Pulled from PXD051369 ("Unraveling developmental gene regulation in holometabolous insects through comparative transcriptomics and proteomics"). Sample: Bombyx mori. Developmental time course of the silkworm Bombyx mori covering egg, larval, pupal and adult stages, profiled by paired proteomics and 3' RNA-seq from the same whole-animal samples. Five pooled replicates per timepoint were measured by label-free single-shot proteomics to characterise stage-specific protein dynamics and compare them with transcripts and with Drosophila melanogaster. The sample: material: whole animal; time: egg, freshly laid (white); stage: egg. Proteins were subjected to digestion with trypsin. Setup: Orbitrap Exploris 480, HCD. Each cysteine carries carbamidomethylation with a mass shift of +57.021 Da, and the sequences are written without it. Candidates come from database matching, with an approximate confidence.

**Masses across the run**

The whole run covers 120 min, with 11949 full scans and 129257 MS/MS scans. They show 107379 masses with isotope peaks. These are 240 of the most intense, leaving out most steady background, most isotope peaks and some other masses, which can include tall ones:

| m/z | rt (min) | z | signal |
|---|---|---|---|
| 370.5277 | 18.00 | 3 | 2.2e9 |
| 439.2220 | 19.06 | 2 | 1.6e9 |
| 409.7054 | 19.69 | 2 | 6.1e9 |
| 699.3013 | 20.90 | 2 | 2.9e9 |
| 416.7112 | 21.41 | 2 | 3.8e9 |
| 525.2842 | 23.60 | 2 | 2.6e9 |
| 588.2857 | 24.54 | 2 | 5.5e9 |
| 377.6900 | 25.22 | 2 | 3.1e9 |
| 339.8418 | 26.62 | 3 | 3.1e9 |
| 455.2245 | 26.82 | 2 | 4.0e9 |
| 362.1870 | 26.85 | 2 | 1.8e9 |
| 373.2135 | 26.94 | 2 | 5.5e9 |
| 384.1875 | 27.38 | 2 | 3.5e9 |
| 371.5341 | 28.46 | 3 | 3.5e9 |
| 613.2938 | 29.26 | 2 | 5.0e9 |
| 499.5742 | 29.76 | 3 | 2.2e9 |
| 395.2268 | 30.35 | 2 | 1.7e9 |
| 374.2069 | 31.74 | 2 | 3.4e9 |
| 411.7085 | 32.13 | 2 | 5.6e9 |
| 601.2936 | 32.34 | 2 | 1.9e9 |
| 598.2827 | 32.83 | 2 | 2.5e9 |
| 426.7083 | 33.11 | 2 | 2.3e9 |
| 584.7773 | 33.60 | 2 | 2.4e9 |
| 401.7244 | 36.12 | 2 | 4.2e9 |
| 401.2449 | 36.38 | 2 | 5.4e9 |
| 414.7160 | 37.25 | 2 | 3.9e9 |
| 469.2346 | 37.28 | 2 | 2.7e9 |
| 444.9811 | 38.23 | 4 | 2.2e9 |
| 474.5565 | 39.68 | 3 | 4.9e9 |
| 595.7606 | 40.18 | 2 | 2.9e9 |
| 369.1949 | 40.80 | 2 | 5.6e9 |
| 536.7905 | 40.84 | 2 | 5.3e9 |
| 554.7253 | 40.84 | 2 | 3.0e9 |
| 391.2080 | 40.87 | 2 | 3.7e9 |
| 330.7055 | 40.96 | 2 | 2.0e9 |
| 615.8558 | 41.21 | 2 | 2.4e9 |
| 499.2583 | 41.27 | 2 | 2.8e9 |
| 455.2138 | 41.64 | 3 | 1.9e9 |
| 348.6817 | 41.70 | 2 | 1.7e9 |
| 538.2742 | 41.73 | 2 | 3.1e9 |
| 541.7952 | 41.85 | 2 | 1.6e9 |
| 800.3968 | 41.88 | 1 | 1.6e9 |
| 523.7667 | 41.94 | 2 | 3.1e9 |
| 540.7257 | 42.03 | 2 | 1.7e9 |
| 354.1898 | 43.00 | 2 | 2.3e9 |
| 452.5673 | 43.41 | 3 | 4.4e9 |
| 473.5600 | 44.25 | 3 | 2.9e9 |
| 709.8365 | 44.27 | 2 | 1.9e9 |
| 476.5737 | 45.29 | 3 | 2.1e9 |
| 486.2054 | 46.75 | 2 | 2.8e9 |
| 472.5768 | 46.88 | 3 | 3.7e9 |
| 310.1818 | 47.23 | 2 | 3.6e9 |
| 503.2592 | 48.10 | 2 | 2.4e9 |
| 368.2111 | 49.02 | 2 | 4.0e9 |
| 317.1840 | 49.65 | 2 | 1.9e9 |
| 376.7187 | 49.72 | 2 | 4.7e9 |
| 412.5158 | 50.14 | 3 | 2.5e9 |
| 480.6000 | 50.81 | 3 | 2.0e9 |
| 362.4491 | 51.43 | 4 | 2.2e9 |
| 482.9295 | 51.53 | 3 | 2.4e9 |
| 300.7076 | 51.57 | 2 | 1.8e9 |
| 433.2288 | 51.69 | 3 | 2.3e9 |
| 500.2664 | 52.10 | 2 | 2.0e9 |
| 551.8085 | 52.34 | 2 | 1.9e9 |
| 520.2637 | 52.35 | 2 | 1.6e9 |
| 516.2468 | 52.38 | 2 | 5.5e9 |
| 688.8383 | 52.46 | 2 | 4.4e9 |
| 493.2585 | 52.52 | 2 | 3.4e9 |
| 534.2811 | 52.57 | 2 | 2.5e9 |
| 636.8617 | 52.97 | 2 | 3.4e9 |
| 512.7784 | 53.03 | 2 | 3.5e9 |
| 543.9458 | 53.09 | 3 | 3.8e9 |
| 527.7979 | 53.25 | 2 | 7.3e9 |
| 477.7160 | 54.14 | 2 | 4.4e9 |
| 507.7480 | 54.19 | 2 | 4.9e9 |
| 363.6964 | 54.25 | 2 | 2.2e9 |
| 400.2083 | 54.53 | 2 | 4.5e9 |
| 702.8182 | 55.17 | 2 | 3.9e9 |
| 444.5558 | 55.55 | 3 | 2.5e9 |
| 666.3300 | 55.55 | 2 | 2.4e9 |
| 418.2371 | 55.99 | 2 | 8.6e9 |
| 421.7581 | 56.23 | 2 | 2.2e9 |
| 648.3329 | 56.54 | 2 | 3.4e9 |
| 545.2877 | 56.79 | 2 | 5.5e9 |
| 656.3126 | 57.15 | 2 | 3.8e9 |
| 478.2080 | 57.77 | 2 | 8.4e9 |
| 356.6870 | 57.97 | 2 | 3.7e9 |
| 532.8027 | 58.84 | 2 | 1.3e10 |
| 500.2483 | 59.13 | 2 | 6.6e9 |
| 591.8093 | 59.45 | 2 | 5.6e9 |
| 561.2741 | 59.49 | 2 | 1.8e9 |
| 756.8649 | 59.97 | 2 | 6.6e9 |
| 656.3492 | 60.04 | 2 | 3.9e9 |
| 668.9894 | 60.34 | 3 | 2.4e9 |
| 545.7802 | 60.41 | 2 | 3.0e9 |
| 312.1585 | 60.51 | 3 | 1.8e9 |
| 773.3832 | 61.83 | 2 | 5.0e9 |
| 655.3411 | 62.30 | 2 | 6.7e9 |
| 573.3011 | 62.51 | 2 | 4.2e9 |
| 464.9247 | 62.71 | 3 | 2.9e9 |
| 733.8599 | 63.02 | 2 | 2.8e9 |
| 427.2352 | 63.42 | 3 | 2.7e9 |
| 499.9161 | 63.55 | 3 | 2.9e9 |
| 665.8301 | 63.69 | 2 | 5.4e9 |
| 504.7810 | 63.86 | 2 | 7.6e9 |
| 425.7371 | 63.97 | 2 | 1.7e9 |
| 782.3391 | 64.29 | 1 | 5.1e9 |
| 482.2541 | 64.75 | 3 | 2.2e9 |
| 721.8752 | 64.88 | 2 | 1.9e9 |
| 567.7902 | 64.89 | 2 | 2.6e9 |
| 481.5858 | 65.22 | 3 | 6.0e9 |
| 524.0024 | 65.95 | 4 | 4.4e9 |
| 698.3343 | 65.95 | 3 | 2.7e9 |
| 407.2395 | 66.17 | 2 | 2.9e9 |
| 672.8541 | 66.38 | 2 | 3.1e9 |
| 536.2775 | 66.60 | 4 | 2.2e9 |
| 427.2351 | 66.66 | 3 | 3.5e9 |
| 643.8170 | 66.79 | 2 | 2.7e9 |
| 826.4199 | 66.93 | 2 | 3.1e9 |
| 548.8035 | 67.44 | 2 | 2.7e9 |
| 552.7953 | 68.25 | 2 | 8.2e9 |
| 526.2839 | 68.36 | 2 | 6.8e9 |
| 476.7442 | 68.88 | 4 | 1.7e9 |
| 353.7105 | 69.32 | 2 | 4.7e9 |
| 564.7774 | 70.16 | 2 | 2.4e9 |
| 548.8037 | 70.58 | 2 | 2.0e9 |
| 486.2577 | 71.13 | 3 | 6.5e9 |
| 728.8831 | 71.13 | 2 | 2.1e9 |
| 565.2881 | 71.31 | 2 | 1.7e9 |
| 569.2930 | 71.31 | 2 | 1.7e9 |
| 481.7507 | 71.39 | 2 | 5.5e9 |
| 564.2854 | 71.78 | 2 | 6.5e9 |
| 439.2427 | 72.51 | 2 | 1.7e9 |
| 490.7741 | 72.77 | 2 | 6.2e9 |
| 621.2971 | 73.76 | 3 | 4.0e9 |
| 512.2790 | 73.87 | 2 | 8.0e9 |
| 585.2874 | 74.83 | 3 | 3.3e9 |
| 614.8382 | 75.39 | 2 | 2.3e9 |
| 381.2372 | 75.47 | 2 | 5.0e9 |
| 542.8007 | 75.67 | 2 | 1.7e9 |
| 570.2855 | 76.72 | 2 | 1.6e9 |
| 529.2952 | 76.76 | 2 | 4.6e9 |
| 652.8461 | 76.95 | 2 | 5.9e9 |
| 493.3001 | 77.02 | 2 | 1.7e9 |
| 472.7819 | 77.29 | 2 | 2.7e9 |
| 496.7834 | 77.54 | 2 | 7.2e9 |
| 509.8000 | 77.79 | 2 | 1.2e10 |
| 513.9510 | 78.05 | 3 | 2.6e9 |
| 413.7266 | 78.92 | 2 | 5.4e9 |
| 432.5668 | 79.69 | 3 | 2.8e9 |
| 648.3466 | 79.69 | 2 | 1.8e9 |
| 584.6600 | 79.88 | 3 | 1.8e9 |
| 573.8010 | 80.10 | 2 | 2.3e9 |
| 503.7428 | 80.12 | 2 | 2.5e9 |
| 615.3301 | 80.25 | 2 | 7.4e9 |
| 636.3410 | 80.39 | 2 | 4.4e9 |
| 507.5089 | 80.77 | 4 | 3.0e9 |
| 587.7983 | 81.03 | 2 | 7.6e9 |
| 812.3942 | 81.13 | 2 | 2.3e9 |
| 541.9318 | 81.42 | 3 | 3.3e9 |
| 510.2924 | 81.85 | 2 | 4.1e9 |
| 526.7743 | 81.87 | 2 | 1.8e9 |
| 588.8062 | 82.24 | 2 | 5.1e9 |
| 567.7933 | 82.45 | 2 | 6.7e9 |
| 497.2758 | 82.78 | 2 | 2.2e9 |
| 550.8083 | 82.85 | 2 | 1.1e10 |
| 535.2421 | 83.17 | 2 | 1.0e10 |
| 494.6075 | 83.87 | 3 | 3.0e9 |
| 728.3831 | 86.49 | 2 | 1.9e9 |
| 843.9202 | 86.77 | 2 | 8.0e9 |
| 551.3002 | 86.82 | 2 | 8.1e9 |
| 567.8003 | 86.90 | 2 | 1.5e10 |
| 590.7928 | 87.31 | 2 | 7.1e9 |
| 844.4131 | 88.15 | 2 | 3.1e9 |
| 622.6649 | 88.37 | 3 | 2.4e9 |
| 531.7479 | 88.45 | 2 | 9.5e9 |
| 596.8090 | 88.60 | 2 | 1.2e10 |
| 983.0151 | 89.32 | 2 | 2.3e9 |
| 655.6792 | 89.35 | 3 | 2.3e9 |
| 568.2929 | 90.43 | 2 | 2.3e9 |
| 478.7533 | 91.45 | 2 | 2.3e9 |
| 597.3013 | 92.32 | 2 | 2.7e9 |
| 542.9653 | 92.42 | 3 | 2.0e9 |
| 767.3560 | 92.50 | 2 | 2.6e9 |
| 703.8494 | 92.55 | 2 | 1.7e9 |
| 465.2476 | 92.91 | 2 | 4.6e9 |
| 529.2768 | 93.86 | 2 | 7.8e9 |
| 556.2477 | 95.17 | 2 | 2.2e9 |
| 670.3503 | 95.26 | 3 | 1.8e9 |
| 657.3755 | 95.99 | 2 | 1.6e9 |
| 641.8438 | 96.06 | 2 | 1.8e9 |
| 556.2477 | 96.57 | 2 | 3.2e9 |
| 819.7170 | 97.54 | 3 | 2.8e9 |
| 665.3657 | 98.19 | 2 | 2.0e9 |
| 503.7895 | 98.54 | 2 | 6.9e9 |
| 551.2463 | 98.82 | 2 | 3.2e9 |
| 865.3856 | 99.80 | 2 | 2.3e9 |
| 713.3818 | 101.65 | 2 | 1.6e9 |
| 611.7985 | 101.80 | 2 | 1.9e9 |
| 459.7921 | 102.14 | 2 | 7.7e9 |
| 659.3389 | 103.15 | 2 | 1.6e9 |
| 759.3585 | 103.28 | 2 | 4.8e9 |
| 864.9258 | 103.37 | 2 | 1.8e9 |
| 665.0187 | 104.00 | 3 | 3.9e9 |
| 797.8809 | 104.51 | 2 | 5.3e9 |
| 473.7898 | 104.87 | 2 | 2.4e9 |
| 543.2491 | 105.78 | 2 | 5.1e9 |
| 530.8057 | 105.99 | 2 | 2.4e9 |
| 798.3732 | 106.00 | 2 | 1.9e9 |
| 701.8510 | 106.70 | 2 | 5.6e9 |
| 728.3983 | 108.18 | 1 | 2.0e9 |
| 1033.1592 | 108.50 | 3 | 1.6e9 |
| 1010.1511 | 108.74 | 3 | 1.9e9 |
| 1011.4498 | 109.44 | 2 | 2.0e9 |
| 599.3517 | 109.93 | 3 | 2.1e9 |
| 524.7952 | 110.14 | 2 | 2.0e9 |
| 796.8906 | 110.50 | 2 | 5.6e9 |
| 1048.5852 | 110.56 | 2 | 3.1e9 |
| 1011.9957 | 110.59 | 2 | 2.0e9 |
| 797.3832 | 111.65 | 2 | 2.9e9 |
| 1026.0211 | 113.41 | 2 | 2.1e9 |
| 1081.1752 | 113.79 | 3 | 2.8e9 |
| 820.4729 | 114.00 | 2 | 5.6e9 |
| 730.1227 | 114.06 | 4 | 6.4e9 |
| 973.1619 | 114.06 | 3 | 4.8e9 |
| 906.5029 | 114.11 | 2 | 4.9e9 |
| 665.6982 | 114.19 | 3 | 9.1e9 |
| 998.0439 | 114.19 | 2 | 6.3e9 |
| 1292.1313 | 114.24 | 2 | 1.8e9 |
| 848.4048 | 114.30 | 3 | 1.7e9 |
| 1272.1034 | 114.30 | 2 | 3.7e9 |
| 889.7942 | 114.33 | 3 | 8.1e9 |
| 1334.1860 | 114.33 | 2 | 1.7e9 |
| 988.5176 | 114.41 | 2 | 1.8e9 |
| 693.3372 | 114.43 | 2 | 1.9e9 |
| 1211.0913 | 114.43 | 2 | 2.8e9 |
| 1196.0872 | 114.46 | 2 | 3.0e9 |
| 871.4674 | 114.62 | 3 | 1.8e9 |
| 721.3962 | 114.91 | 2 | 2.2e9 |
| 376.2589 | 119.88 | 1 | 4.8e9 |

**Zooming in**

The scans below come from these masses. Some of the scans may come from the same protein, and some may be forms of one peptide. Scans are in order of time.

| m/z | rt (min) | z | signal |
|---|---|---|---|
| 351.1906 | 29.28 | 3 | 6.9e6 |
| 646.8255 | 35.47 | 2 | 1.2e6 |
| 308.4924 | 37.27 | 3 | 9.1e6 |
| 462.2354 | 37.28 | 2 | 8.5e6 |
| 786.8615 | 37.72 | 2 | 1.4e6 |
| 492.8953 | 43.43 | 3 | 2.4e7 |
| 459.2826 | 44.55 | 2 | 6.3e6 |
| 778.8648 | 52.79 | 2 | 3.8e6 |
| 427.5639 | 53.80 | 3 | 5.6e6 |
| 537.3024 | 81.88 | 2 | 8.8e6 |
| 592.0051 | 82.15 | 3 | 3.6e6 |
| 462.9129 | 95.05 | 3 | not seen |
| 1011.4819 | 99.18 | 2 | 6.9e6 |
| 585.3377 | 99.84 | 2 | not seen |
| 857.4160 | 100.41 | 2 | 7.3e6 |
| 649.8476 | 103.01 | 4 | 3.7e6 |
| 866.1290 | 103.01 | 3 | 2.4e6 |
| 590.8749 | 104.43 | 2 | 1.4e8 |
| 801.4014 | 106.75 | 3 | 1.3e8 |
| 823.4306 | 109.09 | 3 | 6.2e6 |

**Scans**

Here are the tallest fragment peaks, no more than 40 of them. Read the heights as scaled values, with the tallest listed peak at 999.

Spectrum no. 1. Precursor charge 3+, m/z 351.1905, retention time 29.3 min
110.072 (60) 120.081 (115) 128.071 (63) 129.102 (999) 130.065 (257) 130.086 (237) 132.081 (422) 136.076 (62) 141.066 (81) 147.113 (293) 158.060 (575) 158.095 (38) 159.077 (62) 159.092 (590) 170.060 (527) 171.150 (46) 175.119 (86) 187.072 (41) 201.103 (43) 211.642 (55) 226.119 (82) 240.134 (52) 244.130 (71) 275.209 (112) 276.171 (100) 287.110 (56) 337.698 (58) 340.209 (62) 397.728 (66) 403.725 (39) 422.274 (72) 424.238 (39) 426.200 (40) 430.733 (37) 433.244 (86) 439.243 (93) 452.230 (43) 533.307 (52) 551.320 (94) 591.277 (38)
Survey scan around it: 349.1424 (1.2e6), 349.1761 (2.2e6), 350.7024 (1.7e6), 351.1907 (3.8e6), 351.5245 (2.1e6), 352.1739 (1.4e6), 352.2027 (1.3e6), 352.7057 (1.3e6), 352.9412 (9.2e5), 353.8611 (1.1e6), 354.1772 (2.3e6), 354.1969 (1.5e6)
Fragment matches: 147.113 [y1], 275.209 [y2], 422.274 [y3], 211.642 [y3(2+)], 551.320 [y4], 340.209 [y5(2+)], 397.728 [y6(2+)], 433.244 [y7(2+)], 129.102 [y1-H2O], 130.086 [y1-NH3], 533.307 [y4-H2O], 424.238 [y7-H2O(2+)], 120.081 [F immonium], 159.092 [W immonium]
Peptide: WADKEFKK [0.99]

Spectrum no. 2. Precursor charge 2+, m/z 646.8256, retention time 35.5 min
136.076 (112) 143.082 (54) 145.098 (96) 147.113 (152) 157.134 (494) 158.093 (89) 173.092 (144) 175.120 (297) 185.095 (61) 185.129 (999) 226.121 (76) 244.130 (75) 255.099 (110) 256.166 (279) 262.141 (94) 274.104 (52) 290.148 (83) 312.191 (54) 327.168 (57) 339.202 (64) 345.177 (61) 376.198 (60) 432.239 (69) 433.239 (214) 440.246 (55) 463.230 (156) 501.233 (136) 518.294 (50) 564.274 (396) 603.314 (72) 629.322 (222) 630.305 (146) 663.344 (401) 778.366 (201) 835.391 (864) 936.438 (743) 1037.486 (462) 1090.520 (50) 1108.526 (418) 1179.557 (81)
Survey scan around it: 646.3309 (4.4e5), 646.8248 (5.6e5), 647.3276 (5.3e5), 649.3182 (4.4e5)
Fragment matches: 175.120 [y1], 376.198 [y3], 463.230 [y4], 564.274 [y5], 663.344 [y6], 778.366 [y7], 835.391 [y8], 936.438 [y9], 1037.486 [y10], 1108.526 [y11], 1179.557 [y12], 185.129 [b2], 256.166 [b3], 630.305 [b7], 158.093 [y1-NH3], 1090.520 [y11-H2O], 339.202 [b4-H2O], 440.246 [b5-H2O], 157.134 [a2], 143.082 [int. AA], 145.098 [int. AT-CO], 173.092 [int. AT], 226.121 [int. AAT-H2O], 244.130 [int. AAT], 274.104 [int. TGD], 345.177 [int. AATT]
Peptide: LAATTGDVTSSNR [0.99]

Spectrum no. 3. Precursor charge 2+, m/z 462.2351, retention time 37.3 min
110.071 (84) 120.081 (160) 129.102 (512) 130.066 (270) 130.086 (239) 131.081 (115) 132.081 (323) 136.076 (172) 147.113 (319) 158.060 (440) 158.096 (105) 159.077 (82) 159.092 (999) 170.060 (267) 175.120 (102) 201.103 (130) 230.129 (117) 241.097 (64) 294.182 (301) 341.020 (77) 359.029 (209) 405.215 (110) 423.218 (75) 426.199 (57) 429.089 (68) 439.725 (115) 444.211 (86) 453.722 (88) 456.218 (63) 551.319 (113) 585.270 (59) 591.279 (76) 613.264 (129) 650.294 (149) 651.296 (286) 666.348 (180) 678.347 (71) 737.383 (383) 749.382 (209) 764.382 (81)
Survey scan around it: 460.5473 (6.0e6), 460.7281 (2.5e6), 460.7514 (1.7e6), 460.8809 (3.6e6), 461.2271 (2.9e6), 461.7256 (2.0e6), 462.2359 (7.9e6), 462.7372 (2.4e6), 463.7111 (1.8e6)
Fragment matches: 147.113 [y1], 294.182 [y2], 551.319 [y4], 666.348 [y5], 737.383 [y6], 129.102 [y1-H2O], 130.086 [y1-NH3], 405.215 [y3-H2O], 613.264 [b5-NH3], 230.129 [a2], 453.722 [parent-NH3(2+)], 444.211 [int. ADKE], 120.081 [F immonium], 159.092 [W immonium]
Peptide: WADKEFK [0.99]

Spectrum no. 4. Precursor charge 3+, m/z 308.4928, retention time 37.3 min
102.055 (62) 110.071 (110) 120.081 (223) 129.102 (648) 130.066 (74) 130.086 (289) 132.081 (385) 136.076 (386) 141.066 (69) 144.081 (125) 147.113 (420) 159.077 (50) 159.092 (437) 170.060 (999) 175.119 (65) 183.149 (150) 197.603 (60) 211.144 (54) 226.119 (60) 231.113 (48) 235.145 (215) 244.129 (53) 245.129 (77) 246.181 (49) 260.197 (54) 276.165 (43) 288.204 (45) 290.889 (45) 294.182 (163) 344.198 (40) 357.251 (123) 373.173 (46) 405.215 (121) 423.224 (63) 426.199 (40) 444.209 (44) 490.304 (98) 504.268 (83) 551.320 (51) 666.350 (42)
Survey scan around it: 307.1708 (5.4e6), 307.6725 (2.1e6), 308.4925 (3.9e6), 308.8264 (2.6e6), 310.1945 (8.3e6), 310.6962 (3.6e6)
The same neutral mass as scan 3, in a different charge state and at about the same time. Shared peaks include scan 3's y1, y2, y4 and y5.
Fragment matches: 147.113 [y1], 294.182 [y2], 423.224 [y3], 551.320 [y4], 276.165 [y4(2+)], 666.350 [y5], 129.102 [y1-H2O], 130.086 [y1-NH3], 405.215 [y3-H2O], 373.173 [int. DKE], 444.209 [int. ADKE], 102.055 [E immonium], 120.081 [F immonium], 159.092 [W immonium]
Peptide: WADKEFK [0.99]

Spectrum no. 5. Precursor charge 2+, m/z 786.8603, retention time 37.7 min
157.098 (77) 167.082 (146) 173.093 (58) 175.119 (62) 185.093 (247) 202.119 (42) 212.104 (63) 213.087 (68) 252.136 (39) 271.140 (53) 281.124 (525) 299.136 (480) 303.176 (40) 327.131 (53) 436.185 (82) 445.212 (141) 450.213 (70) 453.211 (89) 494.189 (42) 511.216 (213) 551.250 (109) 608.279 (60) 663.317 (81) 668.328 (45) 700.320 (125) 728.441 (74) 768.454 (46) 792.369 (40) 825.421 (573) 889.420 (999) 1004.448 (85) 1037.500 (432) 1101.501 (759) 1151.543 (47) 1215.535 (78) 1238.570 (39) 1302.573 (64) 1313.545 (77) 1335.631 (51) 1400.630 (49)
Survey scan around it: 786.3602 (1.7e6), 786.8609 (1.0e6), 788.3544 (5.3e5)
Fragment matches: 175.119 [y1], 303.176 [y2], 450.213 [y3], 663.317 [y5], 792.369 [y6], 889.420 [y7], 445.212 [y7(2+)], 1004.448 [y8], 1101.501 [y9], 551.250 [y9(2+)], 1215.535 [y10], 608.279 [y10(2+)], 1302.573 [y11], 700.320 [y12(2+)], 173.093 [b2], 825.421 [y7-CH4SO], 1037.500 [y9-CH4SO], 1151.543 [y10-CH4SO], 1238.570 [y11-CH4SO], 1335.631 [y12-CH4SO], 252.136 [b3-H2O], 453.211 [b5-H2O], 157.098 [int. PS-CO], 167.082 [int. PS-H2O], 185.093 [int. PS], 212.104 [int. NP], 213.087 [int. PD], 281.124 [int. PSN-H2O], 299.136 [int. PSN], 327.131 [int. NPD], 511.216 [int. PSNPD]
Peptide: ATPSNPDPENVM(ox)QR picked at isotope +1 [0.99]

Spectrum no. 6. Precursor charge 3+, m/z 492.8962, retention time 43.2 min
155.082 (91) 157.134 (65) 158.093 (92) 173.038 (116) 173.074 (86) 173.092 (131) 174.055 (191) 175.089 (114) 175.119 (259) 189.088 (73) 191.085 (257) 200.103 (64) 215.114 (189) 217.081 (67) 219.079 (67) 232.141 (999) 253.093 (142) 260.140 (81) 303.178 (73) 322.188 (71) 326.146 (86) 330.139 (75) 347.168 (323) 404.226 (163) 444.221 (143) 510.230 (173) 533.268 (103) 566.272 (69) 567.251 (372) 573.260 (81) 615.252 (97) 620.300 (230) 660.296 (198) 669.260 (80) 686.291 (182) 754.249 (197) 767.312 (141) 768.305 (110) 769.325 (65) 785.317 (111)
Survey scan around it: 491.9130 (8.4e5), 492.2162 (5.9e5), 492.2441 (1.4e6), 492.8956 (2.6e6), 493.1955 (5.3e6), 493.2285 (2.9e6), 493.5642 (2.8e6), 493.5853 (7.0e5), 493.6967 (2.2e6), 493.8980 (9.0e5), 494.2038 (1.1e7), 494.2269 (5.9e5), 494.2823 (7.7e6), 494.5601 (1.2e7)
Fragment matches: no ion series assigned
Peptide: not identified

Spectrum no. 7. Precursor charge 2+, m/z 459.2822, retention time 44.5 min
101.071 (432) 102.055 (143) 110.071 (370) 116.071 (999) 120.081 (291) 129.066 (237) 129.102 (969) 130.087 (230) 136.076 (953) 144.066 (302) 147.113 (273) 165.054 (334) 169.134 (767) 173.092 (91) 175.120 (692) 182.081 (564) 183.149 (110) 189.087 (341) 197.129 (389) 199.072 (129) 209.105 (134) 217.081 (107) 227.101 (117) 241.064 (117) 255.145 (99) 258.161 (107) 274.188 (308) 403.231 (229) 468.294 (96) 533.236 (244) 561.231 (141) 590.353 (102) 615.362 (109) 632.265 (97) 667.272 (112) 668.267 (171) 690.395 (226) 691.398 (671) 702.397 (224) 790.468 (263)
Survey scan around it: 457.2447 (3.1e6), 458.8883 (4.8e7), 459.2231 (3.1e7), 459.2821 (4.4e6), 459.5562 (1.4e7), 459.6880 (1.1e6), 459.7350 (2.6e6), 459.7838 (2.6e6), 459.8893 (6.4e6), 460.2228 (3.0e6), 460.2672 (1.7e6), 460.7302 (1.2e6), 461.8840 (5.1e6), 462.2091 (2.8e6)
Fragment matches: 175.120 [y1], 690.395 [y6], 255.145 [y2-NH3], 120.081 [F immonium]
Peptide: KVTAFVPR [0.90]

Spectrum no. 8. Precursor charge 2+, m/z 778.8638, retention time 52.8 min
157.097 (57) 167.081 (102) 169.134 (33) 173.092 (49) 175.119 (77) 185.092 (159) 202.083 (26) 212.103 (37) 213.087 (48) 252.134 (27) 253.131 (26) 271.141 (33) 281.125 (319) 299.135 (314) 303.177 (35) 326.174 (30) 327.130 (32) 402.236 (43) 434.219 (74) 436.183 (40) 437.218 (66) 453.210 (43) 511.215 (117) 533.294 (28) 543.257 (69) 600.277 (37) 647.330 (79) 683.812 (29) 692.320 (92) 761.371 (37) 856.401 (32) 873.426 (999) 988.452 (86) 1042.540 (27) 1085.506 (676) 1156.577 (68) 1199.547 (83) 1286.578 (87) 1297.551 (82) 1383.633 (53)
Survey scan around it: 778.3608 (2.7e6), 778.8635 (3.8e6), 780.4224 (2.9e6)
Fragment matches: 175.119 [y1], 303.177 [y2], 434.219 [y3], 647.330 [y5], 873.426 [y7], 437.218 [y7(2+)], 988.452 [y8], 1085.506 [y9], 543.257 [y9(2+)], 1199.547 [y10], 600.277 [y10(2+)], 1286.578 [y11], 1383.633 [y12], 692.320 [y12(2+)], 173.092 [b2], 856.401 [y7-NH3], 683.812 [y12-NH3(2+)], 252.134 [b3-H2O], 453.210 [b5-H2O], 157.097 [int. PS-CO], 167.081 [int. PS-H2O], 185.092 [int. PS], 202.083 [int. SN], 212.103 [int. NP], 213.087 [int. PD], 281.125 [int. PSN-H2O], 299.135 [int. PSN], 327.130 [int. NPD], 511.215 [int. PSNPD]
Peptide: ATPSNPDPENVMQR picked at isotope +1 [0.99]

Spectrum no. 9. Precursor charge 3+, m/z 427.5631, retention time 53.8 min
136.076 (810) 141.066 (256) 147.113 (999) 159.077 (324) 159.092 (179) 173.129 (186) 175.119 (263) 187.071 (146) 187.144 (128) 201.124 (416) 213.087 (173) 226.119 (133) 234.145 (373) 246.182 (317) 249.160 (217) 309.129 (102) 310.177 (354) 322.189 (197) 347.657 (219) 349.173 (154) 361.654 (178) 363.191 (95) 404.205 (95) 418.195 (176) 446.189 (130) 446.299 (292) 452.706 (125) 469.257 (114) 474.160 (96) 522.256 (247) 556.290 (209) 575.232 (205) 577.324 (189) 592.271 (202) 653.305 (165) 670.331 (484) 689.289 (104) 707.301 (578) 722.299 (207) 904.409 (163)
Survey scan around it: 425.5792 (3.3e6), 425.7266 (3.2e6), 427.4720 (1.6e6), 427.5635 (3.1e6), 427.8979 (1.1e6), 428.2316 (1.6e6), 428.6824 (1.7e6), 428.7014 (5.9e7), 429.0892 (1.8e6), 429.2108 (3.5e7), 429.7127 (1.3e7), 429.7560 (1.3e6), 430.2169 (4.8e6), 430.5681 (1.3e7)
Fragment matches: 147.113 [y1], 246.182 [y2], 446.299 [y4], 309.129 [b3], 446.189 [b4], 575.232 [b5], 722.299 [b6], 361.654 [b6(2+)], 418.195 [b7(2+)], 904.409 [b8-H2O], 452.706 [b8-H2O(2+)]
Peptide: GNHHEFISLVK [0.99]

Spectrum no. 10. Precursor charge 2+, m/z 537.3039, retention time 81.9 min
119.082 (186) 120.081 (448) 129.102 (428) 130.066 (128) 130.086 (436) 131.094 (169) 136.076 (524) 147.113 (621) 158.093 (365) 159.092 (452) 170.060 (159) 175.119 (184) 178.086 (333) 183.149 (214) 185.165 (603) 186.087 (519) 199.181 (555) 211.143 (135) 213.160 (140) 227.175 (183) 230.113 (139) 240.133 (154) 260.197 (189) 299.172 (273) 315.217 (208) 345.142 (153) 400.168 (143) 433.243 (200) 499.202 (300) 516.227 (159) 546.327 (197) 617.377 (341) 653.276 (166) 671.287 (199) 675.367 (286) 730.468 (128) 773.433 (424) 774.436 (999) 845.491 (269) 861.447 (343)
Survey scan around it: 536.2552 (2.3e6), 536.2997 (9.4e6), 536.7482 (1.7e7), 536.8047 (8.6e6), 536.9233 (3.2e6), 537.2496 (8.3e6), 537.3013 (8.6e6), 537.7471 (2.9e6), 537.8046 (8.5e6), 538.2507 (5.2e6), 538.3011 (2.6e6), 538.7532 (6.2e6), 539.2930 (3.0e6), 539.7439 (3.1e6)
Fragment matches: 147.113 [y1], 433.243 [y4], 546.327 [y5], 675.367 [y6], 861.447 [y7], 213.160 [b2], 129.102 [y1-H2O], 130.086 [y1-NH3], 185.165 [a2], 159.092 [W immonium]
Peptide: VLWELTQGK [0.99]

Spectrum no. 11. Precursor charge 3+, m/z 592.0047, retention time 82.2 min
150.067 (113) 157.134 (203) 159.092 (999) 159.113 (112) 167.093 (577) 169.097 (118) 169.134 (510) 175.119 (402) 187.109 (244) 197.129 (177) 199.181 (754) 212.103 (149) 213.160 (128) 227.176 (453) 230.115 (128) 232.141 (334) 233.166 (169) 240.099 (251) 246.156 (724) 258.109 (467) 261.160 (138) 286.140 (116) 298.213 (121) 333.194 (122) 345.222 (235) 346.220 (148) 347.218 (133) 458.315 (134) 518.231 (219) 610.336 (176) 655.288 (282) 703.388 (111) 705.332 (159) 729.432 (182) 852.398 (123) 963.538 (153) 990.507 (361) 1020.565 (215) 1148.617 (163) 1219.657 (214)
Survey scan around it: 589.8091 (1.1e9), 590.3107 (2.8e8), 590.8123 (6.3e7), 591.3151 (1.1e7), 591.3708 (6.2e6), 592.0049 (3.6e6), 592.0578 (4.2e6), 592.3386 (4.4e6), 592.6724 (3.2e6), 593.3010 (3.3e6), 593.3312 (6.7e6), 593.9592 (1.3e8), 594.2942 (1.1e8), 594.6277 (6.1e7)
Fragment matches: 175.119 [y1], 246.156 [y2], 729.432 [y7], 963.538 [y9], 1020.565 [y10], 1148.617 [y12], 1219.657 [y13], 610.336 [y13(2+)], 703.388 [y15(2+)], 227.176 [b2], 298.213 [b3], 199.181 [a2], 212.103 [int. AAS-H2O], 230.115 [int. AAS]
Peptide: LLAASVAGAGPHAALLDAR [0.99]

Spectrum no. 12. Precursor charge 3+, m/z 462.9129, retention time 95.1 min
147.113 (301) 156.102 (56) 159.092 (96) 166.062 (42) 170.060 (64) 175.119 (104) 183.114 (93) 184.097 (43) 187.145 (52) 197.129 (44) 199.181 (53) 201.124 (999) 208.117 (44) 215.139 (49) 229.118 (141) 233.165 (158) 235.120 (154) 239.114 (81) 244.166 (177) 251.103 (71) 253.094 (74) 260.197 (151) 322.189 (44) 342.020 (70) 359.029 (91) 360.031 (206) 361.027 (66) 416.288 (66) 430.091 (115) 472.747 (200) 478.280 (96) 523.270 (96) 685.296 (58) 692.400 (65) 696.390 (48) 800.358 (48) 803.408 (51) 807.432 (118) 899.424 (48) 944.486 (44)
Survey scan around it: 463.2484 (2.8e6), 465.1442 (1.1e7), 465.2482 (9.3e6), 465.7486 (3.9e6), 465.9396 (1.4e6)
Fragment matches: 147.113 [y1], 260.197 [y2], 416.288 [y4], 692.400 [y6], 807.432 [y7], 944.486 [y8], 472.747 [y8(2+)], 523.270 [y9(2+)], 229.118 [b2], 201.124 [a2], 187.145 [int. LT-CO], 197.129 [int. LT-H2O], 215.139 [int. LT], 239.114 [int. TH], 253.094 [int. HD]
Peptide: DLLTHDFEGVLK [0.98]

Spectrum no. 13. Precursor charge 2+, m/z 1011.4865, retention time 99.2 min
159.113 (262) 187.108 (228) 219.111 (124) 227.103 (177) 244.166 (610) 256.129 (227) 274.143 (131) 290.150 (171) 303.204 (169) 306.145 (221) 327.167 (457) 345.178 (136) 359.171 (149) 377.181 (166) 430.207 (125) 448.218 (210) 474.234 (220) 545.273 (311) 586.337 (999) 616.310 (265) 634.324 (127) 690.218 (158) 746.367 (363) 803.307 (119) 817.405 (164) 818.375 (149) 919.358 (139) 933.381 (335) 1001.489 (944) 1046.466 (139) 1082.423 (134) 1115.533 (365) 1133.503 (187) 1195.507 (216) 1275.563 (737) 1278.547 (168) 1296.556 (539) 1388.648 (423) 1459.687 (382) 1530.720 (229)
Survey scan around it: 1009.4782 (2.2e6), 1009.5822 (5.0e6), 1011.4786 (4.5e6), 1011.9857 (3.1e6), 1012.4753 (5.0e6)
Fragment matches: 303.204 [y3], 586.337 [y5], 746.367 [y6], 817.405 [y7], 1001.489 [y9], 1115.533 [y10], 1275.563 [y11], 1388.648 [y12], 1459.687 [y13], 1530.720 [y14], 187.108 [b2], 274.143 [b3], 345.178 [b4], 634.324 [b7], 256.129 [b3-H2O], 327.167 [b4-H2O], 474.234 [b5-H2O], 545.273 [b6-H2O], 616.310 [b7-H2O], 159.113 [a2], 219.111 [int. AF], 290.150 [int. AFA], 306.145 [int. SAF], 377.181 [int. SAFA]
Peptide: SVSAFAAICNPSACPWGVK [0.99]
Another precursor seems to contribute: MSGEQRDDYLTPEGLVDKPELYAAAYSLNEENSDPK [z=4] - 244.166 [y2], 919.358 [b8], 1082.423 [b9], 1195.507 [b10], 1296.556 [b11]

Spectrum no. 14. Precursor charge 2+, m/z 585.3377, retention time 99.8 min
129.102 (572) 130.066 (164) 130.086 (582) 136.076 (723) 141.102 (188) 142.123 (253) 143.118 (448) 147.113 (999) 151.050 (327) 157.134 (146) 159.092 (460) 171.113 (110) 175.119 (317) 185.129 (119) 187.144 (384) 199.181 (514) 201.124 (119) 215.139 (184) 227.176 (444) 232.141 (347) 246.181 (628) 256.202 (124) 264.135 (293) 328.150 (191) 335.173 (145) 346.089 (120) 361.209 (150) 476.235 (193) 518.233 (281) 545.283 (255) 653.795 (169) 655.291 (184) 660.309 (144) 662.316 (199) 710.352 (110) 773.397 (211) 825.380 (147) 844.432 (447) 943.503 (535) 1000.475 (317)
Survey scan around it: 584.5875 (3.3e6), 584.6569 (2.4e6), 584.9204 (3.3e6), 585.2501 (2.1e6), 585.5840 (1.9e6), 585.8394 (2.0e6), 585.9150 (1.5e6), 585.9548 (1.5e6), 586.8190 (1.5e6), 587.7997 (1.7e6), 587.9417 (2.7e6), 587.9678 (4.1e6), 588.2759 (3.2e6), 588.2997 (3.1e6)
Fragment matches: 175.119 [y1], 545.283 [y4], 660.309 [y5], 773.397 [y6], 844.432 [y7], 943.503 [y8], 227.176 [b2], 199.181 [a2], 159.092 [W immonium]
Peptide: ILVALDSWPR [0.99]

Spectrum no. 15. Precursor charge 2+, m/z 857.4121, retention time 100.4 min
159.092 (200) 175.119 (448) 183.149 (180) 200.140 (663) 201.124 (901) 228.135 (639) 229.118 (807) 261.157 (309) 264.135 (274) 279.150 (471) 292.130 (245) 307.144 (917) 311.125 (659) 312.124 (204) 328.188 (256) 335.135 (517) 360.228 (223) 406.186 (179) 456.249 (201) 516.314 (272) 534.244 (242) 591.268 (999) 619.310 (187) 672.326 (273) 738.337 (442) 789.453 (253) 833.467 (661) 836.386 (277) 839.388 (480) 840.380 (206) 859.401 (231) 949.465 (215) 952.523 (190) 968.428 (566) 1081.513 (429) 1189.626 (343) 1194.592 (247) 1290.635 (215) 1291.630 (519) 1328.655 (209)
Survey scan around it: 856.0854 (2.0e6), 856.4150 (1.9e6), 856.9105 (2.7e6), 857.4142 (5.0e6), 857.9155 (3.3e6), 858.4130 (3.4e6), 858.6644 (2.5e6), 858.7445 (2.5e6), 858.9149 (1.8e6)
Fragment matches: 311.125 [y2], 229.118 [b2], 328.188 [b3], 456.249 [b4], 619.310 [b5], 1290.635 [b11], 201.124 [a2]
Peptide: DIVQYIADKEDIYE [0.75] / another sequence or form [0.25]

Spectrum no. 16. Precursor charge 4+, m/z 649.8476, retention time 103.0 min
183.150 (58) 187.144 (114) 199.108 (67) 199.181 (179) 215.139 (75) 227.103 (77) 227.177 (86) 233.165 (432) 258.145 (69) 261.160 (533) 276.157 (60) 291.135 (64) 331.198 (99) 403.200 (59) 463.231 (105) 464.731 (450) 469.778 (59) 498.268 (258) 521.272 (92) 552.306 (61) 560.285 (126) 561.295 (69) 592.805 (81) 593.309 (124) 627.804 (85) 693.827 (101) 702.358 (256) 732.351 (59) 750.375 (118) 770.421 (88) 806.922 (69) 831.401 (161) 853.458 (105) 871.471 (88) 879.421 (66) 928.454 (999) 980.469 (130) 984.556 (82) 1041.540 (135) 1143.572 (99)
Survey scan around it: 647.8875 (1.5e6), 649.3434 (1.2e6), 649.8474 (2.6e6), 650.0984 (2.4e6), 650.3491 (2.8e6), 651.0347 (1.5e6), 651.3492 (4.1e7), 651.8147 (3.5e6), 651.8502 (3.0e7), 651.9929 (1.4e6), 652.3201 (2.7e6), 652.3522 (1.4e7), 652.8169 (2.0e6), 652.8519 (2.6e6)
Fragment matches: 276.157 [y2], 552.306 [y4], 1143.572 [y10], 693.827 [y12(2+)], 750.375 [y13(2+)], 806.922 [y14(2+)], 463.231 [b4], 560.285 [b5], 770.421 [b7], 871.471 [b8], 984.556 [b9], 258.145 [y2-H2O], 627.804 [y11-NH3(2+)], 853.458 [b8-H2O]
Peptide: KYNGPPLTLLLDQGSGDKFYLEK [0.90]

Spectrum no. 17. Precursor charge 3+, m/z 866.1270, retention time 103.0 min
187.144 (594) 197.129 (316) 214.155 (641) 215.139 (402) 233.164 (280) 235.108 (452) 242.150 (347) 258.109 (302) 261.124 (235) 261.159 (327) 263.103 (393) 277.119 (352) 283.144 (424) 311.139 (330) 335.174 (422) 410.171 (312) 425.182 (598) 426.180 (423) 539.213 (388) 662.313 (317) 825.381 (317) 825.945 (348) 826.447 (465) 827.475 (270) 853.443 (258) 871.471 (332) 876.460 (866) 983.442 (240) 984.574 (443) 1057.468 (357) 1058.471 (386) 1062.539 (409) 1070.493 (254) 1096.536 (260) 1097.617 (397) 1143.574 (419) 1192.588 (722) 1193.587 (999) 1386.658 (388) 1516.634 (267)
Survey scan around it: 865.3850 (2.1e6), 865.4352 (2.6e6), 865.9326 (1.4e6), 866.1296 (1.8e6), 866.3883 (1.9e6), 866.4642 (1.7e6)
Fragment matches: 827.475 [y6], 1143.574 [y10], 1386.658 [y12], 871.471 [b8], 876.460 [b17-H2O(2+)]
Peptide: KYNGPPLTLLLDQGSGDKFYLEK [0.60] / another sequence or form [0.40]
Another precursor seems to contribute: DFFEMWPDKFQNK [z=2] - 261.159 [y2], 263.103 [b2], 410.171 [b3], 539.213 [b4], 1062.539 [y8], 1193.587 [y9]

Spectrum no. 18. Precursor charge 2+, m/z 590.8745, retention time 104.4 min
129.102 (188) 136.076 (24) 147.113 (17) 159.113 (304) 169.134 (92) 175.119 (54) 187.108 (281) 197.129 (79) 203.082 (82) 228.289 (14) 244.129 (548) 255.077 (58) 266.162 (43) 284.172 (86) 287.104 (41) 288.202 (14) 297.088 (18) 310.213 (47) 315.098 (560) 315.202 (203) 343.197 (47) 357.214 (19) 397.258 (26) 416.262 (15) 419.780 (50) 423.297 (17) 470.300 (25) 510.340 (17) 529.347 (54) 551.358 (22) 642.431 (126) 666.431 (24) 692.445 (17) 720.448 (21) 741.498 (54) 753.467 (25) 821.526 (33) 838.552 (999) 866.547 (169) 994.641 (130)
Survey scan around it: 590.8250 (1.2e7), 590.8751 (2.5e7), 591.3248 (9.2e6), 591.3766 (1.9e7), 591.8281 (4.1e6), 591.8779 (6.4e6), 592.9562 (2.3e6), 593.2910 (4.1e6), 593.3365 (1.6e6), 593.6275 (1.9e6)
Fragment matches: 175.119 [y1], 288.202 [y2], 416.262 [y3], 529.347 [y4], 642.431 [y5], 741.498 [y6], 838.552 [y7], 419.780 [y7(2+)], 994.641 [y9], 187.108 [b2], 244.129 [b3], 343.197 [b4], 821.526 [y7-NH3], 159.113 [a2], 315.202 [a4], 169.134 [int. VP-CO], 197.129 [int. VP], 310.213 [int. PVI], 423.297 [int. PVIL], 551.358 [int. PVILQ]
Peptide: SVGVPVILQLR [0.99]

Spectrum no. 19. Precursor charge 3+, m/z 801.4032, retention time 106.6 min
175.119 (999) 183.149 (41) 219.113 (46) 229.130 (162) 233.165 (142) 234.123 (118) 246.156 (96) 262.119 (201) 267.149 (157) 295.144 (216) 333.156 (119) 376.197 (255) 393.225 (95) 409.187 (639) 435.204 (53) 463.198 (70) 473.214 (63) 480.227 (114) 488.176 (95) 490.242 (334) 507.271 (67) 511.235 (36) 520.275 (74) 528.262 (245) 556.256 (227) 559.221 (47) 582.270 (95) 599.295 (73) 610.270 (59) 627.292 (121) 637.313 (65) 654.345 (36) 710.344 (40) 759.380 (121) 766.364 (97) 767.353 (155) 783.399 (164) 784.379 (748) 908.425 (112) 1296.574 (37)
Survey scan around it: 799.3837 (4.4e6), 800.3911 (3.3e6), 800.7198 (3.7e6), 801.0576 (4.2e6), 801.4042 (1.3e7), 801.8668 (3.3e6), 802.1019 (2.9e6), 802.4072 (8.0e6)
Fragment matches: no ion series assigned
Peptide: none found

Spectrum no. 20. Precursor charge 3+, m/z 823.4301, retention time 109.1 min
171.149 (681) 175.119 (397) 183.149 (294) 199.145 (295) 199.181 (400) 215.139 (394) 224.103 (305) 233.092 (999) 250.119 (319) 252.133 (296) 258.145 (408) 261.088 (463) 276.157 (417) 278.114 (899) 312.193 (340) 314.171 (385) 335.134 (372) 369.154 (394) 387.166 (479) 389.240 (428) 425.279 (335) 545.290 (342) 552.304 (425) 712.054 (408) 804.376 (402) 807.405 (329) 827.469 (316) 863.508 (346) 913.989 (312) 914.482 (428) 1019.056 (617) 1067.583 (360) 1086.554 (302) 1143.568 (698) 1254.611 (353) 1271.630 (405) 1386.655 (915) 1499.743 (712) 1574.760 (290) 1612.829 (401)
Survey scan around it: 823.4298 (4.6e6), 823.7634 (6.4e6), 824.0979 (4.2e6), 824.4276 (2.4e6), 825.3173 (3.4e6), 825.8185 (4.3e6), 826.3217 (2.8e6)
Compared with scan 16, the neutral mass is about 128.09 Da lighter. The peaks in common include scan 16's y2, y4 and y10. Shifted by that mass: scan 16's b4 to 335.134 (b3 here).
Fragment matches: 276.157 [y2], 389.240 [y3], 552.304 [y4], 827.469 [y6], 1086.554 [y9], 1143.568 [y10], 1271.630 [y11], 1386.655 [y12], 1499.743 [y13], 1612.829 [y14], 913.989 [y16(2+)], 1019.056 [y18(2+)], 1067.583 [y19(2+)], 712.054 [y19(3+)], 278.114 [b2], 335.134 [b3], 258.145 [y2-H2O], 1254.611 [y11-NH3], 261.088 [b2-NH3], 250.119 [a2], 215.139 [int. LT], 252.133 [int. GPP], 312.193 [int. PLT], 425.279 [int. PLTL]
Peptide: YNGPPLTLLLDQGSGDKFYLEK [0.99]

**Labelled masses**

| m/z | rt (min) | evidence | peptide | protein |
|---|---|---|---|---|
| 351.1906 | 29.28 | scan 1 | WADKEFKK | S23 |
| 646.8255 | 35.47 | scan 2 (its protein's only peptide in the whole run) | LAATTGDVTSSNR | Condensin complex subunit 2 (A0A8R2AQJ6) (rests on one peptide) |
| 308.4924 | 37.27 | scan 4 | WADKEFK | S23 |
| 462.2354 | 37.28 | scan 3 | WADKEFK | S23 |
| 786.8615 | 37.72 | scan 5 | ATPSNPDPENVM(ox)QR picked at isotope +1 | Vacuolar protein sorting-associated protein 26 (A0A8R2AG03) |
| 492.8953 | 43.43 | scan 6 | unknown | - |
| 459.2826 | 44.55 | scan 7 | KVTAFVPR | S23 |
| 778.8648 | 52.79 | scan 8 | ATPSNPDPENVMQR picked at isotope +1 | Vacuolar protein sorting-associated protein 26 (A0A8R2AG03) |
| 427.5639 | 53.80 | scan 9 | GNHHEFISLVK | Vacuolar protein sorting-associated protein 26 (A0A8R2AG03) |
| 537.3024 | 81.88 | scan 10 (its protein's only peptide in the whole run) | VLWELTQGK | Charged multivesicular body protein 3 (A0A8R1WM02) (rests on one peptide) |
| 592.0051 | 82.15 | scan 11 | LLAASVAGAGPHAALLDAR | Protein DIS3 homolog (A0A8R2LZF7) |
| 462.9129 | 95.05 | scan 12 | DLLTHDFEGVLK | Rab GTPase-activating protein 1-like (A0A8R1WL26) |
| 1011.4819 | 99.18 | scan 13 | SVSAFAAICNPSACPWGVK | S-formylglutathione hydrolase (A0A8R2AJN6) |
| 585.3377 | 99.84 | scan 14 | ILVALDSWPR | Protein DIS3 homolog (A0A8R2LZF7) |
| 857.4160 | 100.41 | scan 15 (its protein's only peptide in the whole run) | DIVQYIADKEDIYE (uncertain) | Acyl carrier protein (Q1HPL9), if the peptide is right (rests on one peptide) |
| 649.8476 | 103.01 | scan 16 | KYNGPPLTLLLDQGSGDKFYLEK | S-formylglutathione hydrolase (A0A8R2AJN6) |
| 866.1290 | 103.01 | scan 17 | KYNGPPLTLLLDQGSGDKFYLEK (uncertain) | S-formylglutathione hydrolase (A0A8R2AJN6), if the peptide is right |
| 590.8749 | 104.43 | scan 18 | SVGVPVILQLR | S-formylglutathione hydrolase (A0A8R2AJN6) |
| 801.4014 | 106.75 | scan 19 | unknown | - |
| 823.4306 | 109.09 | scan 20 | YNGPPLTLLLDQGSGDKFYLEK | S-formylglutathione hydrolase (A0A8R2AJN6) |

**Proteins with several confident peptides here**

- Scans 1, 3, 4 and 7: 3 peptides of Small ribosomal subunit protein uS12 (S23, Q66SV4). These scans cover residues 22-29 and 80-87 of its 143 residues.
- Scans 5, 8 and 9: 2 peptides of Vacuolar protein sorting-associated protein 26 (101736916, A0A8R2AG03). These scans cover residues 81-91 and 333-346 of its 431 residues.
- Scans 11 and 14: 2 peptides of Protein DIS3 homolog (A0A8R2LZF7). These scans cover residues 394-403 and 792-810 of its 979 residues.
- Scans 13, 16, 18 and 20: 4 peptides of S-formylglutathione hydrolase (A0A8R2AJN6). These scans cover residues 173-191, 215-237 and 250-260 of its 287 residues. Scan 17 may belong here too.